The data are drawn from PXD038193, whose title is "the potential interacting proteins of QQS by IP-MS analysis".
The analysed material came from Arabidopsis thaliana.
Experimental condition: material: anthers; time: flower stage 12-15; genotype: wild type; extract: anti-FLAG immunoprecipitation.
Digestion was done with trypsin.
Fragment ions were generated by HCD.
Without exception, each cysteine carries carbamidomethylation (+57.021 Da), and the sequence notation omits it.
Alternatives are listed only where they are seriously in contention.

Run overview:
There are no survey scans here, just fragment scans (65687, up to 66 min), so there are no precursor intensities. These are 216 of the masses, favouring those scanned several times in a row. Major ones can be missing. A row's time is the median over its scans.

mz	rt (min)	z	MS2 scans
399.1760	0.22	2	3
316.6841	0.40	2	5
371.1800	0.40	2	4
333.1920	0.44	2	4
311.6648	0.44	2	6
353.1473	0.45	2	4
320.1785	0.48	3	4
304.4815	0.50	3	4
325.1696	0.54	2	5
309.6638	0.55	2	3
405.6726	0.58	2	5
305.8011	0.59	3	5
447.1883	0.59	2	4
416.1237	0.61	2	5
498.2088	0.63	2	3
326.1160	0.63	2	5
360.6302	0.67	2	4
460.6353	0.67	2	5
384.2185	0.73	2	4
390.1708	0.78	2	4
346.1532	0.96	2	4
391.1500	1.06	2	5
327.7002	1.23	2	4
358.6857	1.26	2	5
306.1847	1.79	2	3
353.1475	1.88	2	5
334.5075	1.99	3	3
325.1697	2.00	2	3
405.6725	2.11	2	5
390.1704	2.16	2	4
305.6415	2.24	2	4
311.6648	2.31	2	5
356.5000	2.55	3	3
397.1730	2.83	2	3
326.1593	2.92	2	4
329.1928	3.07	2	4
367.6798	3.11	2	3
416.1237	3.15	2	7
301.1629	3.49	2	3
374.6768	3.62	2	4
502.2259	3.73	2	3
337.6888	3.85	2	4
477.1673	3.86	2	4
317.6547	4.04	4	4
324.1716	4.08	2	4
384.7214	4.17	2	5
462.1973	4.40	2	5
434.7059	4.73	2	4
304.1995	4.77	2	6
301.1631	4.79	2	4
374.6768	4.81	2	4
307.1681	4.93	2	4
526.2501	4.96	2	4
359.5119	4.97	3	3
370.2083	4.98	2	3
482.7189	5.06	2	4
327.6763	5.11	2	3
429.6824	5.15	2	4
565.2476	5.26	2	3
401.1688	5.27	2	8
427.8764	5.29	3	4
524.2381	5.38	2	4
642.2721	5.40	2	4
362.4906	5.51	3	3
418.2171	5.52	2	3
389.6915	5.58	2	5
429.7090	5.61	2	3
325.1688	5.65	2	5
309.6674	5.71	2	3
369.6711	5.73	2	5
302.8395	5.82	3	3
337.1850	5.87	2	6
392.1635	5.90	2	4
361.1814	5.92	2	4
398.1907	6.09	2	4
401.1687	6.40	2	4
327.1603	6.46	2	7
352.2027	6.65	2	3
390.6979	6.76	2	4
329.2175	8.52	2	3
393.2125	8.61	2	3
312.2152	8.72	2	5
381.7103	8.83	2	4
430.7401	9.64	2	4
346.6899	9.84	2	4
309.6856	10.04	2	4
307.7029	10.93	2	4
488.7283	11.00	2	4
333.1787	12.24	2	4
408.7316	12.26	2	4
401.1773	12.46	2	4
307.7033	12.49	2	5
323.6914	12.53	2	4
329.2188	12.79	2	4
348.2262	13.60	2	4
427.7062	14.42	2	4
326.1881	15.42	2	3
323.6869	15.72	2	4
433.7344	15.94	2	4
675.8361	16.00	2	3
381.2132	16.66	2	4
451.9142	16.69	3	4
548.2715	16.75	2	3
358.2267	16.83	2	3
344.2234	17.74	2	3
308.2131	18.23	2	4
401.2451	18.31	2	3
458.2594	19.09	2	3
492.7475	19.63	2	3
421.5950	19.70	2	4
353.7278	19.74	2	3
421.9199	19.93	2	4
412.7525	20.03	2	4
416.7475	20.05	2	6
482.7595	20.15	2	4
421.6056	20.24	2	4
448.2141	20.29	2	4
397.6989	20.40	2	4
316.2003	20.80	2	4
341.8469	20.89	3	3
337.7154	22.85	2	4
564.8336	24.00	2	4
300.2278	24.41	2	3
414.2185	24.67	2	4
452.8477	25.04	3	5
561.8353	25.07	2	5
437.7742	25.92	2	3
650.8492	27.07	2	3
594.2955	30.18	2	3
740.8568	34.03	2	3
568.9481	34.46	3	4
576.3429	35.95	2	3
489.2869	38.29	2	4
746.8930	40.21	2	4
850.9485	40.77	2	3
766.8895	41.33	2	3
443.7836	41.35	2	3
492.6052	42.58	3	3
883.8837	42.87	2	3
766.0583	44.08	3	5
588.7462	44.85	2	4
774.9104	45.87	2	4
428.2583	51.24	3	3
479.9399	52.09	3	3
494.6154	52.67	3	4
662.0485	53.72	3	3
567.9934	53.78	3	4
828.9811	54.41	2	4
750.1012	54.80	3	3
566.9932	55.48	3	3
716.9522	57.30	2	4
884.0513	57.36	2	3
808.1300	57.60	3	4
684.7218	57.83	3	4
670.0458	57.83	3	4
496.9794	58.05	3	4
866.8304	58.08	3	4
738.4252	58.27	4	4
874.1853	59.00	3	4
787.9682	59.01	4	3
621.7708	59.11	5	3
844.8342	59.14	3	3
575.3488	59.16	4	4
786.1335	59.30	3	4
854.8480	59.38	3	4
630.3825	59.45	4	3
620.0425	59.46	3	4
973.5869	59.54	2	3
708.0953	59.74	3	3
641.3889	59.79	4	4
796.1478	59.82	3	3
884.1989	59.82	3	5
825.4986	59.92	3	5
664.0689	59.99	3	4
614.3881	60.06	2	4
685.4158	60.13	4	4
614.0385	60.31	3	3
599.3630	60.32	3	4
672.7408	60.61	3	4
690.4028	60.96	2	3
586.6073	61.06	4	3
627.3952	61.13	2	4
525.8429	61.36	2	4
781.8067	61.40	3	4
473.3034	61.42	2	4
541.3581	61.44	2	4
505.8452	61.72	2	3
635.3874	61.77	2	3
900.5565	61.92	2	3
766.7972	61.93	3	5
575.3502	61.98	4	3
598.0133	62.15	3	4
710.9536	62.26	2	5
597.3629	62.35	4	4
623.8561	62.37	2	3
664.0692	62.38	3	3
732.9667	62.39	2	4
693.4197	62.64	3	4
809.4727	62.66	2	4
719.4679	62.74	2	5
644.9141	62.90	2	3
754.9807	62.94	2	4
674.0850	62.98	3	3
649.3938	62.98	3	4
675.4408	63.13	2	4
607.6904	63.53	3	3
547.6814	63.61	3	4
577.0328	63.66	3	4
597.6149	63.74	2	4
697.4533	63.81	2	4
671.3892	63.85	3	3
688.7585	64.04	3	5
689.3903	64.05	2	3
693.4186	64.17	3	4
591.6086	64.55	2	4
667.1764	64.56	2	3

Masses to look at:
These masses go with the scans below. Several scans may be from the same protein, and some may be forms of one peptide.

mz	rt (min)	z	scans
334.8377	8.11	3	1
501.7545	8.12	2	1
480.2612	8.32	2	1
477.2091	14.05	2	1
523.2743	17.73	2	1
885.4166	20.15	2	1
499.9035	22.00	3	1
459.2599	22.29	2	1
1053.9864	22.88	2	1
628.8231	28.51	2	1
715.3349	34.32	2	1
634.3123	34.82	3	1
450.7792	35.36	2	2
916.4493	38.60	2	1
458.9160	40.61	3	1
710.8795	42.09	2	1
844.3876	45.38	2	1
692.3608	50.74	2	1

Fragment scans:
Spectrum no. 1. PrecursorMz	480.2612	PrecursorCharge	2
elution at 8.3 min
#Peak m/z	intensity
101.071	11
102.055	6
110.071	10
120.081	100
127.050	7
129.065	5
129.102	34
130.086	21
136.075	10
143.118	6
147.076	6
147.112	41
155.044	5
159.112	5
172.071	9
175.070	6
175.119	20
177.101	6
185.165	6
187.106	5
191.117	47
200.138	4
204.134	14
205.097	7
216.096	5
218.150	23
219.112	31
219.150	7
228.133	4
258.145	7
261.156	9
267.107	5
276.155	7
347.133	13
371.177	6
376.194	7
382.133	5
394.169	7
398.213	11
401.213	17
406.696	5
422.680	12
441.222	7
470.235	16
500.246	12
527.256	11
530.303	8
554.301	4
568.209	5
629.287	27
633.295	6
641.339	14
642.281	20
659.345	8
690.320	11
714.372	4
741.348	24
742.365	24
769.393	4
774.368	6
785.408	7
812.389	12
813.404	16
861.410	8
Assignment: RVEDELAK
Certainty: 65%
Runners-up: none in contention
Ions assigned: {"imm E": 102.055, "y1-H2O": 129.102, "y1-NH3": 130.086, "y1": 147.112, "y2-H2O": 200.138, "y2": 218.150, "b4": 500.246, "b5": 629.287, "a6": 714.372, "b6": 742.365, "y7-H2O": 785.408, "b7": 813.404}

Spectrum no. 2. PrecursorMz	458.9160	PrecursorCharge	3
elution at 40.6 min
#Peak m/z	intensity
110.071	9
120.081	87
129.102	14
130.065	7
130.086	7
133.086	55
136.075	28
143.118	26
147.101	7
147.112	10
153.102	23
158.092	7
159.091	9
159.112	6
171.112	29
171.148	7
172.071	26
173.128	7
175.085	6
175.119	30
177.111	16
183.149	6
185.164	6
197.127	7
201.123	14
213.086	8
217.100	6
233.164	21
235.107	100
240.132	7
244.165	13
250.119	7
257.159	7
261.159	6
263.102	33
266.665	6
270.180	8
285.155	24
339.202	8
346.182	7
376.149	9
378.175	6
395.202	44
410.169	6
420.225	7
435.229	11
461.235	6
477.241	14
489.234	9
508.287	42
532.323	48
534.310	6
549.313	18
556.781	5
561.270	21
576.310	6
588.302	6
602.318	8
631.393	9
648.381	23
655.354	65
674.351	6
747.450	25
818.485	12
Assignment: VPDYLLLTNNGR
Certainty: 90%
Runners-up: none in contention
Protein: Tripeptidyl-peptidase 2 (TPP2, F4JVN6)
Ions assigned: {"imm Y": 136.075, "y1-NH3": 158.092, "y1": 175.119, "b2": 197.127, "y3": 346.182, "y5": 561.270, "b5": 588.302, "y6": 674.351}
Further peaks fit a co-eluting peptide: VAVVNLFR [z=2] - b2 171.112, b3 270.180, y4 549.313, y5 648.381, y6 747.450, y7 818.485

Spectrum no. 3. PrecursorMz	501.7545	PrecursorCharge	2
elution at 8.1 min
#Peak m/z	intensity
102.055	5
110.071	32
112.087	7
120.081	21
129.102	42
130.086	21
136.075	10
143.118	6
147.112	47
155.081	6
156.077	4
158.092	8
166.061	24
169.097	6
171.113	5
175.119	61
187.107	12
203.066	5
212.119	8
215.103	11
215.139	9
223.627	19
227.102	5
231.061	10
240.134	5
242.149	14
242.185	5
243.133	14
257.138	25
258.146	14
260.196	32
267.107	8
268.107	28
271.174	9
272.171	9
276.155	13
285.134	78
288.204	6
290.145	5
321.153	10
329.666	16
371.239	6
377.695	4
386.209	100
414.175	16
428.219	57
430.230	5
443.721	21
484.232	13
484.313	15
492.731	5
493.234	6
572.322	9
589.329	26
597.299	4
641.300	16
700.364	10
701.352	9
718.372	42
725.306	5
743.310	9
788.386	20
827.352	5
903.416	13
Assignment: FHEGASNLK
Certainty: 99%
Runners-up: none in contention
Protein: Tripeptidyl-peptidase 2 (TPP2, F4JVN6)
Ions assigned: {"imm E": 102.055, "imm H": 110.071, "imm F": 120.081, "y1-H2O": 129.102, "y1-NH3": 130.086, "y1": 147.112, "y2-H2O": 242.185, "a2": 257.138, "y5-NH3++": 258.146, "y2": 260.196, "int HE": 267.107, "b2": 285.134, "b3": 414.175, "y8++": 428.219, "precursor-NH3++": 493.234, "y6": 589.329, "y7-H2O": 700.364, "y7": 718.372, "b7": 743.310}

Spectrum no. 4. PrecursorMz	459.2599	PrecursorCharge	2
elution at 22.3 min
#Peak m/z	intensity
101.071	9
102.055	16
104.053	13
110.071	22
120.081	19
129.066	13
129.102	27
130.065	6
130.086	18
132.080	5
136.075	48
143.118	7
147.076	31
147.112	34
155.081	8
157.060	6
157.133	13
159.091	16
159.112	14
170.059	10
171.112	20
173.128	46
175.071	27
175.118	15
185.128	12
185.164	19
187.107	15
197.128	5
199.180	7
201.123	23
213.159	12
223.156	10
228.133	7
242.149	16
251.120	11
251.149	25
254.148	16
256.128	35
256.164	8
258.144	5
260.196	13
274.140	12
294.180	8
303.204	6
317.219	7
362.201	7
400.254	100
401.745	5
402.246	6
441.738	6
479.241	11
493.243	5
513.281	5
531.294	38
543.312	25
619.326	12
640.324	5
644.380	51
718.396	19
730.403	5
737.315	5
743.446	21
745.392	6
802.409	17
Assignment: SSVLMPGVK
Certainty: 99%
Runners-up: none in contention
Protein: Tripeptidyl-peptidase 2 (TPP2, F4JVN6)
Ions assigned: {"imm M": 104.053, "y1-H2O": 129.102, "y1-NH3": 130.086, "a2": 147.076, "y1": 147.112, "b2-H2O": 157.060, "b2": 175.071, "int PGV": 254.148, "b3-H2O": 256.128, "b3": 274.140, "y3": 303.204, "y4": 400.254, "y5": 531.294, "y6": 644.380, "y7": 743.446}
Further peaks fit a co-eluting peptide: HLPMYDEMSQK [z=3] - b2 251.149, y3 362.201, b4 479.241, y4 493.243, y6 737.315

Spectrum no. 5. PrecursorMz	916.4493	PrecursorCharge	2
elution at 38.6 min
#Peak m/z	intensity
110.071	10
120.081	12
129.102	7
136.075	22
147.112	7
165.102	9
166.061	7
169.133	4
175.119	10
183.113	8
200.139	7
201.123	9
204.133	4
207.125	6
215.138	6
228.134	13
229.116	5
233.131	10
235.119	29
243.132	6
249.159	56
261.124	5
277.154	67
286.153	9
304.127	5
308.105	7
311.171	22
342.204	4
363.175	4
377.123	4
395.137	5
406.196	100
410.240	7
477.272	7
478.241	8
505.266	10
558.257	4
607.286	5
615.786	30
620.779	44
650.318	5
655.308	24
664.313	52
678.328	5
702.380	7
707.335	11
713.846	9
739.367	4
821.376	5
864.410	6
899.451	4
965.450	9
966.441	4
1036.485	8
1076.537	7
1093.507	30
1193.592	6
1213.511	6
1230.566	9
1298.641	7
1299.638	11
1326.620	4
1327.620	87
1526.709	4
Assignment: YIEVPHGATWAEATMR
Certainty: 90%
Runners-up: none in contention
Protein: Tripeptidyl-peptidase 2 (TPP2, F4JVN6)
Ions assigned: {"imm H": 110.071, "imm Y": 136.075, "y1": 175.119, "int EV-CO": 201.123, "int PH-CO": 207.125, "int IE-CO": 215.138, "int EV": 229.116, "int PH": 235.119, "int IE": 243.132, "a2": 249.159, "b2": 277.154, "int IEV": 342.204, "int PHGA": 363.175, "b3": 406.196, "a4": 477.272, "y4": 478.241, "b4": 505.266, "y5": 607.286, "y11++": 615.786, "y12-H2O++": 655.308, "y12++": 664.313, "y6": 678.328, "y13++": 713.846, "y8": 965.450, "y9": 1036.485, "y10": 1093.507, "y11": 1230.566, "y12": 1327.620}

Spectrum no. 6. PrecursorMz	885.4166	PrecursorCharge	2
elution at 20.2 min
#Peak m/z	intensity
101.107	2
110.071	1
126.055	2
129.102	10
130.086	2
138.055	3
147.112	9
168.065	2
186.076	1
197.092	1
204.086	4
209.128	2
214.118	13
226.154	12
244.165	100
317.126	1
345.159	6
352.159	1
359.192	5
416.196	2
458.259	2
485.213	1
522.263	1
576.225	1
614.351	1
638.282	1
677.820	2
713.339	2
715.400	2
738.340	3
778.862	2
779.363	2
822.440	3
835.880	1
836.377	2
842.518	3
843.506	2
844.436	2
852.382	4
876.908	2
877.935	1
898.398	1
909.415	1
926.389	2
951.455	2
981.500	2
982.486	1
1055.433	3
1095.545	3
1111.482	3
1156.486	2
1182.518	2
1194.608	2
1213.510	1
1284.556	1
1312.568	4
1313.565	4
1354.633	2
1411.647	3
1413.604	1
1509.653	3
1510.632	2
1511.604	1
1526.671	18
Assignment: VNMACVNHETGVVDPK
Certainty: 99%
Runners-up: none in contention
Protein: Ubiquitin-conjugating enzyme E2 variant 1D (UEV1D, Q9SVD7)
Ions assigned: {"imm K": 101.107, "imm H": 110.071, "y1-H2O": 129.102, "y1-NH3": 130.086, "y1": 147.112, "b2-NH3": 197.092, "b2": 214.118, "y2-H2O": 226.154, "y2": 244.165, "int NMA": 317.126, "b3": 345.159, "y3": 359.192, "b4": 416.196, "y4": 458.259, "b5": 576.225, "y6": 614.351, "y12++": 677.820, "y13++": 713.339, "y7": 715.400, "y14++": 778.862, "y14++ isotope": 779.363, "y15++": 835.880, "y15++ isotope": 836.377, "y8": 844.436, "precursor-NH3++": 876.908, "a8": 898.398, "b8": 926.389, "y9": 981.500, "b9": 1055.433, "y10": 1095.545, "b10": 1156.486, "y11": 1194.608, "b11": 1213.510, "b12": 1312.568, "b12 isotope": 1313.565, "y12": 1354.633, "b13": 1411.647, "b14-NH3": 1509.653, "b14": 1526.671}

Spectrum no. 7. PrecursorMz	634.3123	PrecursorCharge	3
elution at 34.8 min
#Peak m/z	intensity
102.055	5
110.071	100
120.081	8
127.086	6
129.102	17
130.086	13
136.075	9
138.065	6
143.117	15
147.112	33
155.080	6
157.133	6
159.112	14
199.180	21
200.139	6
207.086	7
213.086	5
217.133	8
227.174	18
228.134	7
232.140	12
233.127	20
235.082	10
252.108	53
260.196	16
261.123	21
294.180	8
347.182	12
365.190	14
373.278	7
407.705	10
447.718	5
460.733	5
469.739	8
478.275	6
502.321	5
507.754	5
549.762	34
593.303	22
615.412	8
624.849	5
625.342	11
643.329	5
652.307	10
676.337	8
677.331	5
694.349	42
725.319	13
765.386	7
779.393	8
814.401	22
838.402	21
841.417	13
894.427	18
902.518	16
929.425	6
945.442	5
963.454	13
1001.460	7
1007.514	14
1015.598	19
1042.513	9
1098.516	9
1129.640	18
Assignment: LNLHSEPDGPFTGNGAFK
Certainty: 98%
Runners-up: none in contention
Protein: Tripeptidyl-peptidase 2 (TPP2, F4JVN6)
Ions assigned: {"imm E": 102.055, "imm H": 110.071, "imm F": 120.081, "y1-H2O": 129.102, "y1-NH3": 130.086, "y1": 147.112, "a2": 200.139, "b2": 228.134, "y2": 294.180, "y9-H2O++": 460.733, "y9++": 469.739, "b4": 478.275, "y6": 593.303, "b6-H2O": 676.337, "b6": 694.349, "y8": 841.417, "b9-H2O": 945.442, "b9": 963.454}
Further peaks fit a co-eluting peptide: HNITADIELIK [z=2] - b2 252.108, y2 260.196, b3 365.190, y3 373.278, y4 502.321, b6 652.307, b7 765.386, b8 894.427, y8 902.518, b9 1007.514, y9 1015.598, y10 1129.640

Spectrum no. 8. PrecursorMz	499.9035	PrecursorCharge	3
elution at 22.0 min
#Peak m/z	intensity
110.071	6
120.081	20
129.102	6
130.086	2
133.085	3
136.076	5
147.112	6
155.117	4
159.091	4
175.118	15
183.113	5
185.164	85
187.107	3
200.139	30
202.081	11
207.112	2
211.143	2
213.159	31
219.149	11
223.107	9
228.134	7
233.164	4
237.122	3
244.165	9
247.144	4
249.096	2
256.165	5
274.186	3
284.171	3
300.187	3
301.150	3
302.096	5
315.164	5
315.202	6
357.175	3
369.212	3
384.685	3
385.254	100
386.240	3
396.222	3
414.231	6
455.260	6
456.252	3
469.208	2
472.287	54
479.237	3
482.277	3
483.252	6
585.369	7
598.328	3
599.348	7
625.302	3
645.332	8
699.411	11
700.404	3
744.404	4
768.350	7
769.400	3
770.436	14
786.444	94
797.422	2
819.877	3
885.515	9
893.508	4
Assignment: EELATWPEHETR
Certainty: 60%
Runners-up: none in contention
Protein: Nudix hydrolase 16, mitochondrial (NUDT16, Q9LHK1), if the peptide is right
Ions assigned: {"imm H": 110.071, "imm W": 159.091, "y1": 175.118, "y6++": 384.685, "y7-NH3++": 469.208, "y6": 768.350}

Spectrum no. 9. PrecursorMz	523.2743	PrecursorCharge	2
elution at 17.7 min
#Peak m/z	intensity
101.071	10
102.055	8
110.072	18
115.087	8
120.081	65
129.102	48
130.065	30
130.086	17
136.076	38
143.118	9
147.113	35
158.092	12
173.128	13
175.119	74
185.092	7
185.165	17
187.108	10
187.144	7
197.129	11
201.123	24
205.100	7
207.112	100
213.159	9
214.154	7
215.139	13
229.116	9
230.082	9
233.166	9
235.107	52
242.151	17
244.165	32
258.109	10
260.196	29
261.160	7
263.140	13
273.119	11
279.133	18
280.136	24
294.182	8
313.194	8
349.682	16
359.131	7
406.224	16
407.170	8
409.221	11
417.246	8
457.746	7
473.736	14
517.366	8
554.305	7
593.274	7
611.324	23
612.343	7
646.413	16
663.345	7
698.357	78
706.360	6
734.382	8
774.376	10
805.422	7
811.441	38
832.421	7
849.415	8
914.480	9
Assignment: SFISGHIER
Certainty: 99%
Runners-up: none in contention
Protein: Tripeptidyl-peptidase 2 (TPP2, F4JVN6)
Ions assigned: {"imm E": 102.055, "imm H": 110.072, "imm F": 120.081, "y1-NH3": 158.092, "int IS-CO": 173.128, "y1": 175.119, "int IS": 201.123, "a2": 207.112, "int FI-CO": 233.166, "b2": 235.107, "int FI": 261.160, "y6++": 349.682, "y7++": 406.224, "y3": 417.246, "y4": 554.305, "y5": 611.324, "y6": 698.357, "y7": 811.441}

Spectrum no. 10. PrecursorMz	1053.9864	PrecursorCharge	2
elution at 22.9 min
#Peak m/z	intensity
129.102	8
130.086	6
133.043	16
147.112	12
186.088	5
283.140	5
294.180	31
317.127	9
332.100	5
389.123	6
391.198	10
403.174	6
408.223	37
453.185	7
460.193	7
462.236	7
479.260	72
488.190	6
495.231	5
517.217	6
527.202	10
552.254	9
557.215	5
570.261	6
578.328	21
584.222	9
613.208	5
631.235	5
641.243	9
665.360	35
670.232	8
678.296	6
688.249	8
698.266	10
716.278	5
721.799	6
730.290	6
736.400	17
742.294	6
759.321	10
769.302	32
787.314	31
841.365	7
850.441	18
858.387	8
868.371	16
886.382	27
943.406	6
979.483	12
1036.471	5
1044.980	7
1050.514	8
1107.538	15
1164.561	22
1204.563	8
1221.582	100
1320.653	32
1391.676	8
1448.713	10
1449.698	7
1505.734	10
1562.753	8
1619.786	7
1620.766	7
Assignment: VGCGGGGGGGAVGGGAENASVANFK
Certainty: 98%
Runners-up: none in contention
Protein: Tripeptidyl-peptidase 2 (TPP2, F4JVN6)
Ions assigned: {"a2": 129.102, "y1-NH3": 130.086, "imm C(cam)": 133.043, "y1": 147.112, "int NA": 186.088, "y2": 294.180, "b3": 317.127, "int GCGG": 332.100, "y3-NH3": 391.198, "y3": 408.223, "a6": 460.193, "y4-NH3": 462.236, "y4": 479.260, "b6": 488.190, "b7-H2O": 527.202, "y5": 578.328, "b8-H2O": 584.222, "b9-H2O": 641.243, "y6": 665.360, "b10-H2O": 698.266, "b10": 716.278, "y7": 736.400, "a11": 759.321, "b11-H2O": 769.302, "b11": 787.314, "y8": 850.441, "a12": 858.387, "b12-H2O": 868.371, "b12": 886.382, "b13": 943.406, "y9": 979.483, "precursor-H2O++": 1044.980, "y10": 1050.514, "y11": 1107.538, "y12": 1164.561, "y13-NH3": 1204.563, "y13": 1221.582, "y14": 1320.653, "y16": 1448.713, "y17": 1505.734, "y18": 1562.753, "y19": 1619.786}

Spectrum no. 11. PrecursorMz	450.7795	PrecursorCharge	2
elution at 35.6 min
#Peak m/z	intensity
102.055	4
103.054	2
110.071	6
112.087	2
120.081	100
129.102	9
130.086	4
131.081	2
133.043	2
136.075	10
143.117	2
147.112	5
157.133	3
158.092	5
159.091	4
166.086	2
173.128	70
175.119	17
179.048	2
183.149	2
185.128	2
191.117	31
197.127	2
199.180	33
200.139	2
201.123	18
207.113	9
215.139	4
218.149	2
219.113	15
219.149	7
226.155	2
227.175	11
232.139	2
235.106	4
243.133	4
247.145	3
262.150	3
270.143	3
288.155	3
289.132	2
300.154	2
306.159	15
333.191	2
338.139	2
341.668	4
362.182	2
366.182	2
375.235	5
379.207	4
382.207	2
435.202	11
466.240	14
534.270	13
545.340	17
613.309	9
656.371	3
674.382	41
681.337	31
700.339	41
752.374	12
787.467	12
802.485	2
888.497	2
Assignment: ILEGLLSR
Certainty: 99%
Runners-up: none in contention
Protein: Tripeptidyl-peptidase 2 (TPP2, F4JVN6)
Ions assigned: {"imm E": 102.055, "imm R-NH3": 112.087, "y1-NH3": 158.092, "y1": 175.119, "a2": 199.180, "b2": 227.175, "y2": 262.150, "int LEG": 300.154, "y3": 375.235, "y5": 545.340, "y6-H2O": 656.371, "y6": 674.382, "y7": 787.467}
Further peaks fit a co-eluting peptide: FAFVEMR [z=2] - b2 219.113, y2 306.159, b3 366.182, y3 435.202, y4 534.270, y5 681.337, y6 752.374

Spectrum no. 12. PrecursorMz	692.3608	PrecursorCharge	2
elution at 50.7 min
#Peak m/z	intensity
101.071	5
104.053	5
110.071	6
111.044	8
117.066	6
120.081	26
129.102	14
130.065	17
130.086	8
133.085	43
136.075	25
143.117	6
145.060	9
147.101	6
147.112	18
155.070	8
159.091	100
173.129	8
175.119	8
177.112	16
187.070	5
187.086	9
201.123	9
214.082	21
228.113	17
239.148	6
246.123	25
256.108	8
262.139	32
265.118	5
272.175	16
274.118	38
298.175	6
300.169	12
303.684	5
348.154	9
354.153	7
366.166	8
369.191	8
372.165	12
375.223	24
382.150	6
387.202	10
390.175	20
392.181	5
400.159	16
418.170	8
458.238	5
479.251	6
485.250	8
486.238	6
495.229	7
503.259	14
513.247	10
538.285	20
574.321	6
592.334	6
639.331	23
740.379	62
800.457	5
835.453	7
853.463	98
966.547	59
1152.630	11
Assignment: GSSWLLTTYLDK
Certainty: 99%
Runners-up: none in contention
Protein: Probable plastid-lipid-associated protein 3, chloroplastic (PAP3, O82291)
Ions assigned: {"a2": 117.066, "y1-H2O": 129.102, "y1-NH3": 130.086, "imm Y": 136.075, "b2": 145.060, "y1": 147.112, "imm W": 159.091, "b3-H2O": 214.082, "int SW-CO": 246.123, "int SW-H2O": 256.108, "y2": 262.139, "int TY": 265.118, "int WL-CO": 272.175, "int SW": 274.118, "int WL": 300.169, "int TTY-H2O": 348.154, "int TTY": 366.166, "int SWL-H2O": 369.191, "y3": 375.223, "int SWL": 387.202, "a4": 390.175, "int YLD": 392.181, "b4-H2O": 400.159, "b4": 418.170, "int LTTY": 479.251, "b5-H2O": 513.247, "y4": 538.285, "y5": 639.331, "y6": 740.379, "y7-H2O": 835.453, "y7": 853.463, "y8": 966.547, "y9": 1152.630}

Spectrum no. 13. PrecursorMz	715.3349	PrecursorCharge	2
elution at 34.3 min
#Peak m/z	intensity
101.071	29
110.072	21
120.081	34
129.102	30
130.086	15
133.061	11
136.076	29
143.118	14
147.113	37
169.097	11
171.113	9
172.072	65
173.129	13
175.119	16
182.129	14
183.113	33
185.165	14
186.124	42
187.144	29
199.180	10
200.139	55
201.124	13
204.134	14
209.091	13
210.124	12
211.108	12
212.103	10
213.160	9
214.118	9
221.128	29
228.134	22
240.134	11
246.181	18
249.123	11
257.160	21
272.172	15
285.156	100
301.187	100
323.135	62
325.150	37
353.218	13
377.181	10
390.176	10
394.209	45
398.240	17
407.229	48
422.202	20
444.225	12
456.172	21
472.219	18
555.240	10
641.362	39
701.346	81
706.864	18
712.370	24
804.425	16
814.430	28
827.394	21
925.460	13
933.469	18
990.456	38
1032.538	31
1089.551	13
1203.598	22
Assignment: EPNVYDFGTPYK
Certainty: 90%
Runners-up: none in contention
Protein: RNA polymerase II subunit A C-terminal domain phosphatase SSU72 (AXX17_At1g68100, A0A178WB11)
Ions assigned: {"imm F": 120.081, "y1-H2O": 129.102, "y1-NH3": 130.086, "imm Y": 136.076, "y1": 147.113, "b2-H2O": 209.091, "b3-H2O": 323.135, "int NVY": 377.181, "y3": 407.229, "b4-H2O": 422.202, "y6": 712.370, "y7": 827.394, "y8": 990.456}
Further peaks fit a co-eluting peptide: QVNFQLPNEDVK [z=2] - b2 228.134, y2 246.181, y6 701.346, y7 814.430, y9 1089.551, y10 1203.598

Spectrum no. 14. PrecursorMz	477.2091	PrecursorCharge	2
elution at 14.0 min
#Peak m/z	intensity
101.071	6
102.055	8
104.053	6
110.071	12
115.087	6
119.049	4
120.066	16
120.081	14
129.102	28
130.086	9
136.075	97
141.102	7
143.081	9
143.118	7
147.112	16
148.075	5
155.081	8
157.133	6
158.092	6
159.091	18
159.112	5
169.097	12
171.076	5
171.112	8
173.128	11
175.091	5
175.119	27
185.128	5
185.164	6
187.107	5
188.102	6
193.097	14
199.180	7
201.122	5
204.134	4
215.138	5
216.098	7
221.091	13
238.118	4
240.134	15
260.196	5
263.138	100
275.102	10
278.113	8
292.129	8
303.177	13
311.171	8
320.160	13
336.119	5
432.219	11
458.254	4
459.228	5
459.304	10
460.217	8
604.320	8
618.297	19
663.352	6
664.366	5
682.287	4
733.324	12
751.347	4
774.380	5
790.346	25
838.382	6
Assignment: YGDWEQR
Certainty: 99%
Runners-up: none in contention
Protein: Succinate dehydrogenase assembly factor 4, mitochondrial (Q9FJX4)
Ions assigned: {"imm Q": 101.071, "imm E": 102.055, "imm Y": 136.075, "y1-NH3": 158.092, "imm W": 159.091, "y1": 175.119, "a2": 193.097, "b2": 221.091, "y2": 303.177, "b3": 336.119, "y3": 432.219, "y4": 618.297, "y5": 733.324, "y6": 790.346}

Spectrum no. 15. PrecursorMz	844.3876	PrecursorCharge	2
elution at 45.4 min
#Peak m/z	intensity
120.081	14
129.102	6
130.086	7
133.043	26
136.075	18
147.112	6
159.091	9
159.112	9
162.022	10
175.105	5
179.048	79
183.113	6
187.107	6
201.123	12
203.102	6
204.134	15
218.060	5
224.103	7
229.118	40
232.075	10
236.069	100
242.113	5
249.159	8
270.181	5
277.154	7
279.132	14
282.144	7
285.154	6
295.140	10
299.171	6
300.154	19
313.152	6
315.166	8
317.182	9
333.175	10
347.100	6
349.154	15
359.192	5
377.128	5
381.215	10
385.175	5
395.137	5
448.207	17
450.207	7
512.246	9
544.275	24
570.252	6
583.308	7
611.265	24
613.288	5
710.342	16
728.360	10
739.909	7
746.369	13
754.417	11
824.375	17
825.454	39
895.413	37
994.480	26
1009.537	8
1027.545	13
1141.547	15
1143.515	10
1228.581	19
Assignment: LDACSFVANVYDEGK
Certainty: 99%
Runners-up: none in contention
Protein: Tripeptidyl-peptidase 2 (TPP2, F4JVN6)
Ions assigned: {"imm F": 120.081, "y1-H2O": 129.102, "y1-NH3": 130.086, "imm C(cam)": 133.043, "imm Y": 136.075, "y1": 147.112, "y2-NH3": 187.107, "a2": 201.123, "y2": 204.134, "b2": 229.118, "b3-H2O": 282.144, "int VAN": 285.154, "b3": 300.154, "y3-H2O": 315.166, "y3": 333.175, "int DAC": 347.100, "int CSF-H2O": 377.128, "int CSF": 395.137, "y4": 448.207, "y5": 611.265, "y7": 824.375, "y8": 895.413, "y9": 994.480, "y10": 1141.547, "y11": 1228.581}

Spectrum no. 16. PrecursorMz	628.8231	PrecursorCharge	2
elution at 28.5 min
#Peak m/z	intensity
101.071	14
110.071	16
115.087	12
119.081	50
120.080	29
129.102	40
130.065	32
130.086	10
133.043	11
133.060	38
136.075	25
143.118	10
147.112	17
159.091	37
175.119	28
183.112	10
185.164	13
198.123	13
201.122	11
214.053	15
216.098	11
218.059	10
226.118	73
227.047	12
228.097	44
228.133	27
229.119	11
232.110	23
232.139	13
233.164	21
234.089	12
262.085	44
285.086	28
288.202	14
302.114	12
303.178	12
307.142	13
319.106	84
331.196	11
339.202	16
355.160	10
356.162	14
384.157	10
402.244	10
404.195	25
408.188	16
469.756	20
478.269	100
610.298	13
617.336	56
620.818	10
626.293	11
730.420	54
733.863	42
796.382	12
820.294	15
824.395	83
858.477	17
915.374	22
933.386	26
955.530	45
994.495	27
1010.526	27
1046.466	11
Assignment: WDPQISQVAGR
Certainty: 99%
Runners-up: none in contention
Protein: hypothetical protein (AXX17_At1g61270, A0A178W1I8)
Ions assigned: {"imm Q": 101.071, "imm W": 159.091, "y1": 175.119, "int VAG": 228.133, "y2": 232.139, "b2": 302.114, "y3": 303.178, "int PQI": 339.202, "y4": 402.244, "y9-NH3++": 469.756, "y9++": 478.269, "y6": 617.336, "y7": 730.420, "y8": 858.477, "y9": 955.530}

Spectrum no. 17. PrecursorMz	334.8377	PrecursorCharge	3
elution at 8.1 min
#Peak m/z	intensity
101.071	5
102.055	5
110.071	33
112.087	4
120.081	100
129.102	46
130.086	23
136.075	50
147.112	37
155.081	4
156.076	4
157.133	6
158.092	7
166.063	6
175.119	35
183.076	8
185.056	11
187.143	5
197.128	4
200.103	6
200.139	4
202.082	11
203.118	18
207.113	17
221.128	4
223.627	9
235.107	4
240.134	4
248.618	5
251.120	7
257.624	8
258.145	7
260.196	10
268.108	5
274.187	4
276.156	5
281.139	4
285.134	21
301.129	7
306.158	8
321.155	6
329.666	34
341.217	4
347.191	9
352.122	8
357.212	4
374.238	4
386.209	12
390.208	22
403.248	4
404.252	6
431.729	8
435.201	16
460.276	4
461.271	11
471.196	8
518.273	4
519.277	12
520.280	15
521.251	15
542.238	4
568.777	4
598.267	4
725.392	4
The same neutral mass as scan 3, in a different charge state and at about the same time. The peaks in common include scan 3's b2, y1 and y2.
Assignment: FHEGASNLK
Certainty: 99%
Runners-up: none in contention
Protein: Tripeptidyl-peptidase 2 (TPP2, F4JVN6)
Ions assigned: {"imm E": 102.055, "imm H": 110.071, "imm F": 120.081, "y1-H2O": 129.102, "y1-NH3": 130.086, "y1": 147.112, "y5-NH3++": 258.145, "y2": 260.196, "b2": 285.134, "y3-NH3": 357.212, "y3": 374.238, "y4": 461.271, "b4": 471.196, "b5": 542.238}

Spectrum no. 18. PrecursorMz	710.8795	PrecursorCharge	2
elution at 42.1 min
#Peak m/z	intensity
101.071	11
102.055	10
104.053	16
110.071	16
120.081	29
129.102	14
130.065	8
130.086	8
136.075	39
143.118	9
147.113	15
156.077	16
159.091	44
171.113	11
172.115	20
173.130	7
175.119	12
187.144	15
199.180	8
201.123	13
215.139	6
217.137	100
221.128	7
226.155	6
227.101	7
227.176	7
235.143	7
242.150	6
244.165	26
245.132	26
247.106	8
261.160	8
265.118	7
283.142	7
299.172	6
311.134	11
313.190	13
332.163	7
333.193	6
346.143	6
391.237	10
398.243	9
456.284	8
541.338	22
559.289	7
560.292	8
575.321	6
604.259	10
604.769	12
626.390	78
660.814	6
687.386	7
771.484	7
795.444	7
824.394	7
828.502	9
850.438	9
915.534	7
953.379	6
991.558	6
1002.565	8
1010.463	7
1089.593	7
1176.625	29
Assignment: MISSSSGPGLLFPK
Certainty: 99%
Runners-up: none in contention
Protein: Nudix hydrolase 16, mitochondrial (NUDT16, Q9LHK1)
Ions assigned: {"imm M": 104.053, "imm F": 120.081, "y1-H2O": 129.102, "y1-NH3": 130.086, "y1": 147.113, "a2": 217.137, "y2-H2O": 226.155, "y2": 244.165, "b2": 245.132, "b3": 332.163, "y3": 391.237, "y7": 771.484, "y8": 828.502, "y9": 915.534, "y10": 1002.565, "y11": 1089.593, "y12": 1176.625}

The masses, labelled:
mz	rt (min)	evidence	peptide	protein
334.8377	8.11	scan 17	FHEGASNLK	TPP2
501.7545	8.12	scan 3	FHEGASNLK	TPP2
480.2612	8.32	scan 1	RVEDELAK (uncertain)	-
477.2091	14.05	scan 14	YGDWEQR	Succinate dehydrogenase assembly factor 4, mitochondrial (Q9FJX4)
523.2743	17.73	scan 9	SFISGHIER	TPP2
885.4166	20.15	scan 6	VNMACVNHETGVVDPK	UEV1D
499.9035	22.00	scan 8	EELATWPEHETR (uncertain)	NUDT16, if the peptide is right
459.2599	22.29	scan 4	SSVLMPGVK	TPP2
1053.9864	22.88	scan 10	VGCGGGGGGGAVGGGAENASVANFK	TPP2
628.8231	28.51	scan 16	WDPQISQVAGR	hypothetical protein (A0A178W1I8)
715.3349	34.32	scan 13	EPNVYDFGTPYK	RNA polymerase II subunit A C-terminal domain phosphatase SSU72 (A0A178WB11)
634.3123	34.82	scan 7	LNLHSEPDGPFTGNGAFK	TPP2
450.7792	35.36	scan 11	ILEGLLSR	TPP2
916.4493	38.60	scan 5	YIEVPHGATWAEATMR	TPP2
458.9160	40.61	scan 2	VPDYLLLTNNGR	TPP2
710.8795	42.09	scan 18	MISSSSGPGLLFPK	NUDT16
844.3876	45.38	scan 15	LDACSFVANVYDEGK	TPP2
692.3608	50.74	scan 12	GSSWLLTTYLDK	PAP3

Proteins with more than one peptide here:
- Scans 2, 3, 4, 5, 7, 9, 10, 11, 15 and 17: 9 peptides of Tripeptidyl-peptidase 2 (TPP2, F4JVN6). These scans cover residues 82-106, 347-361, 672-680, 701-712, 771-779, 781-796, 1038-1064 and 1191-1198 of its 1380 residues.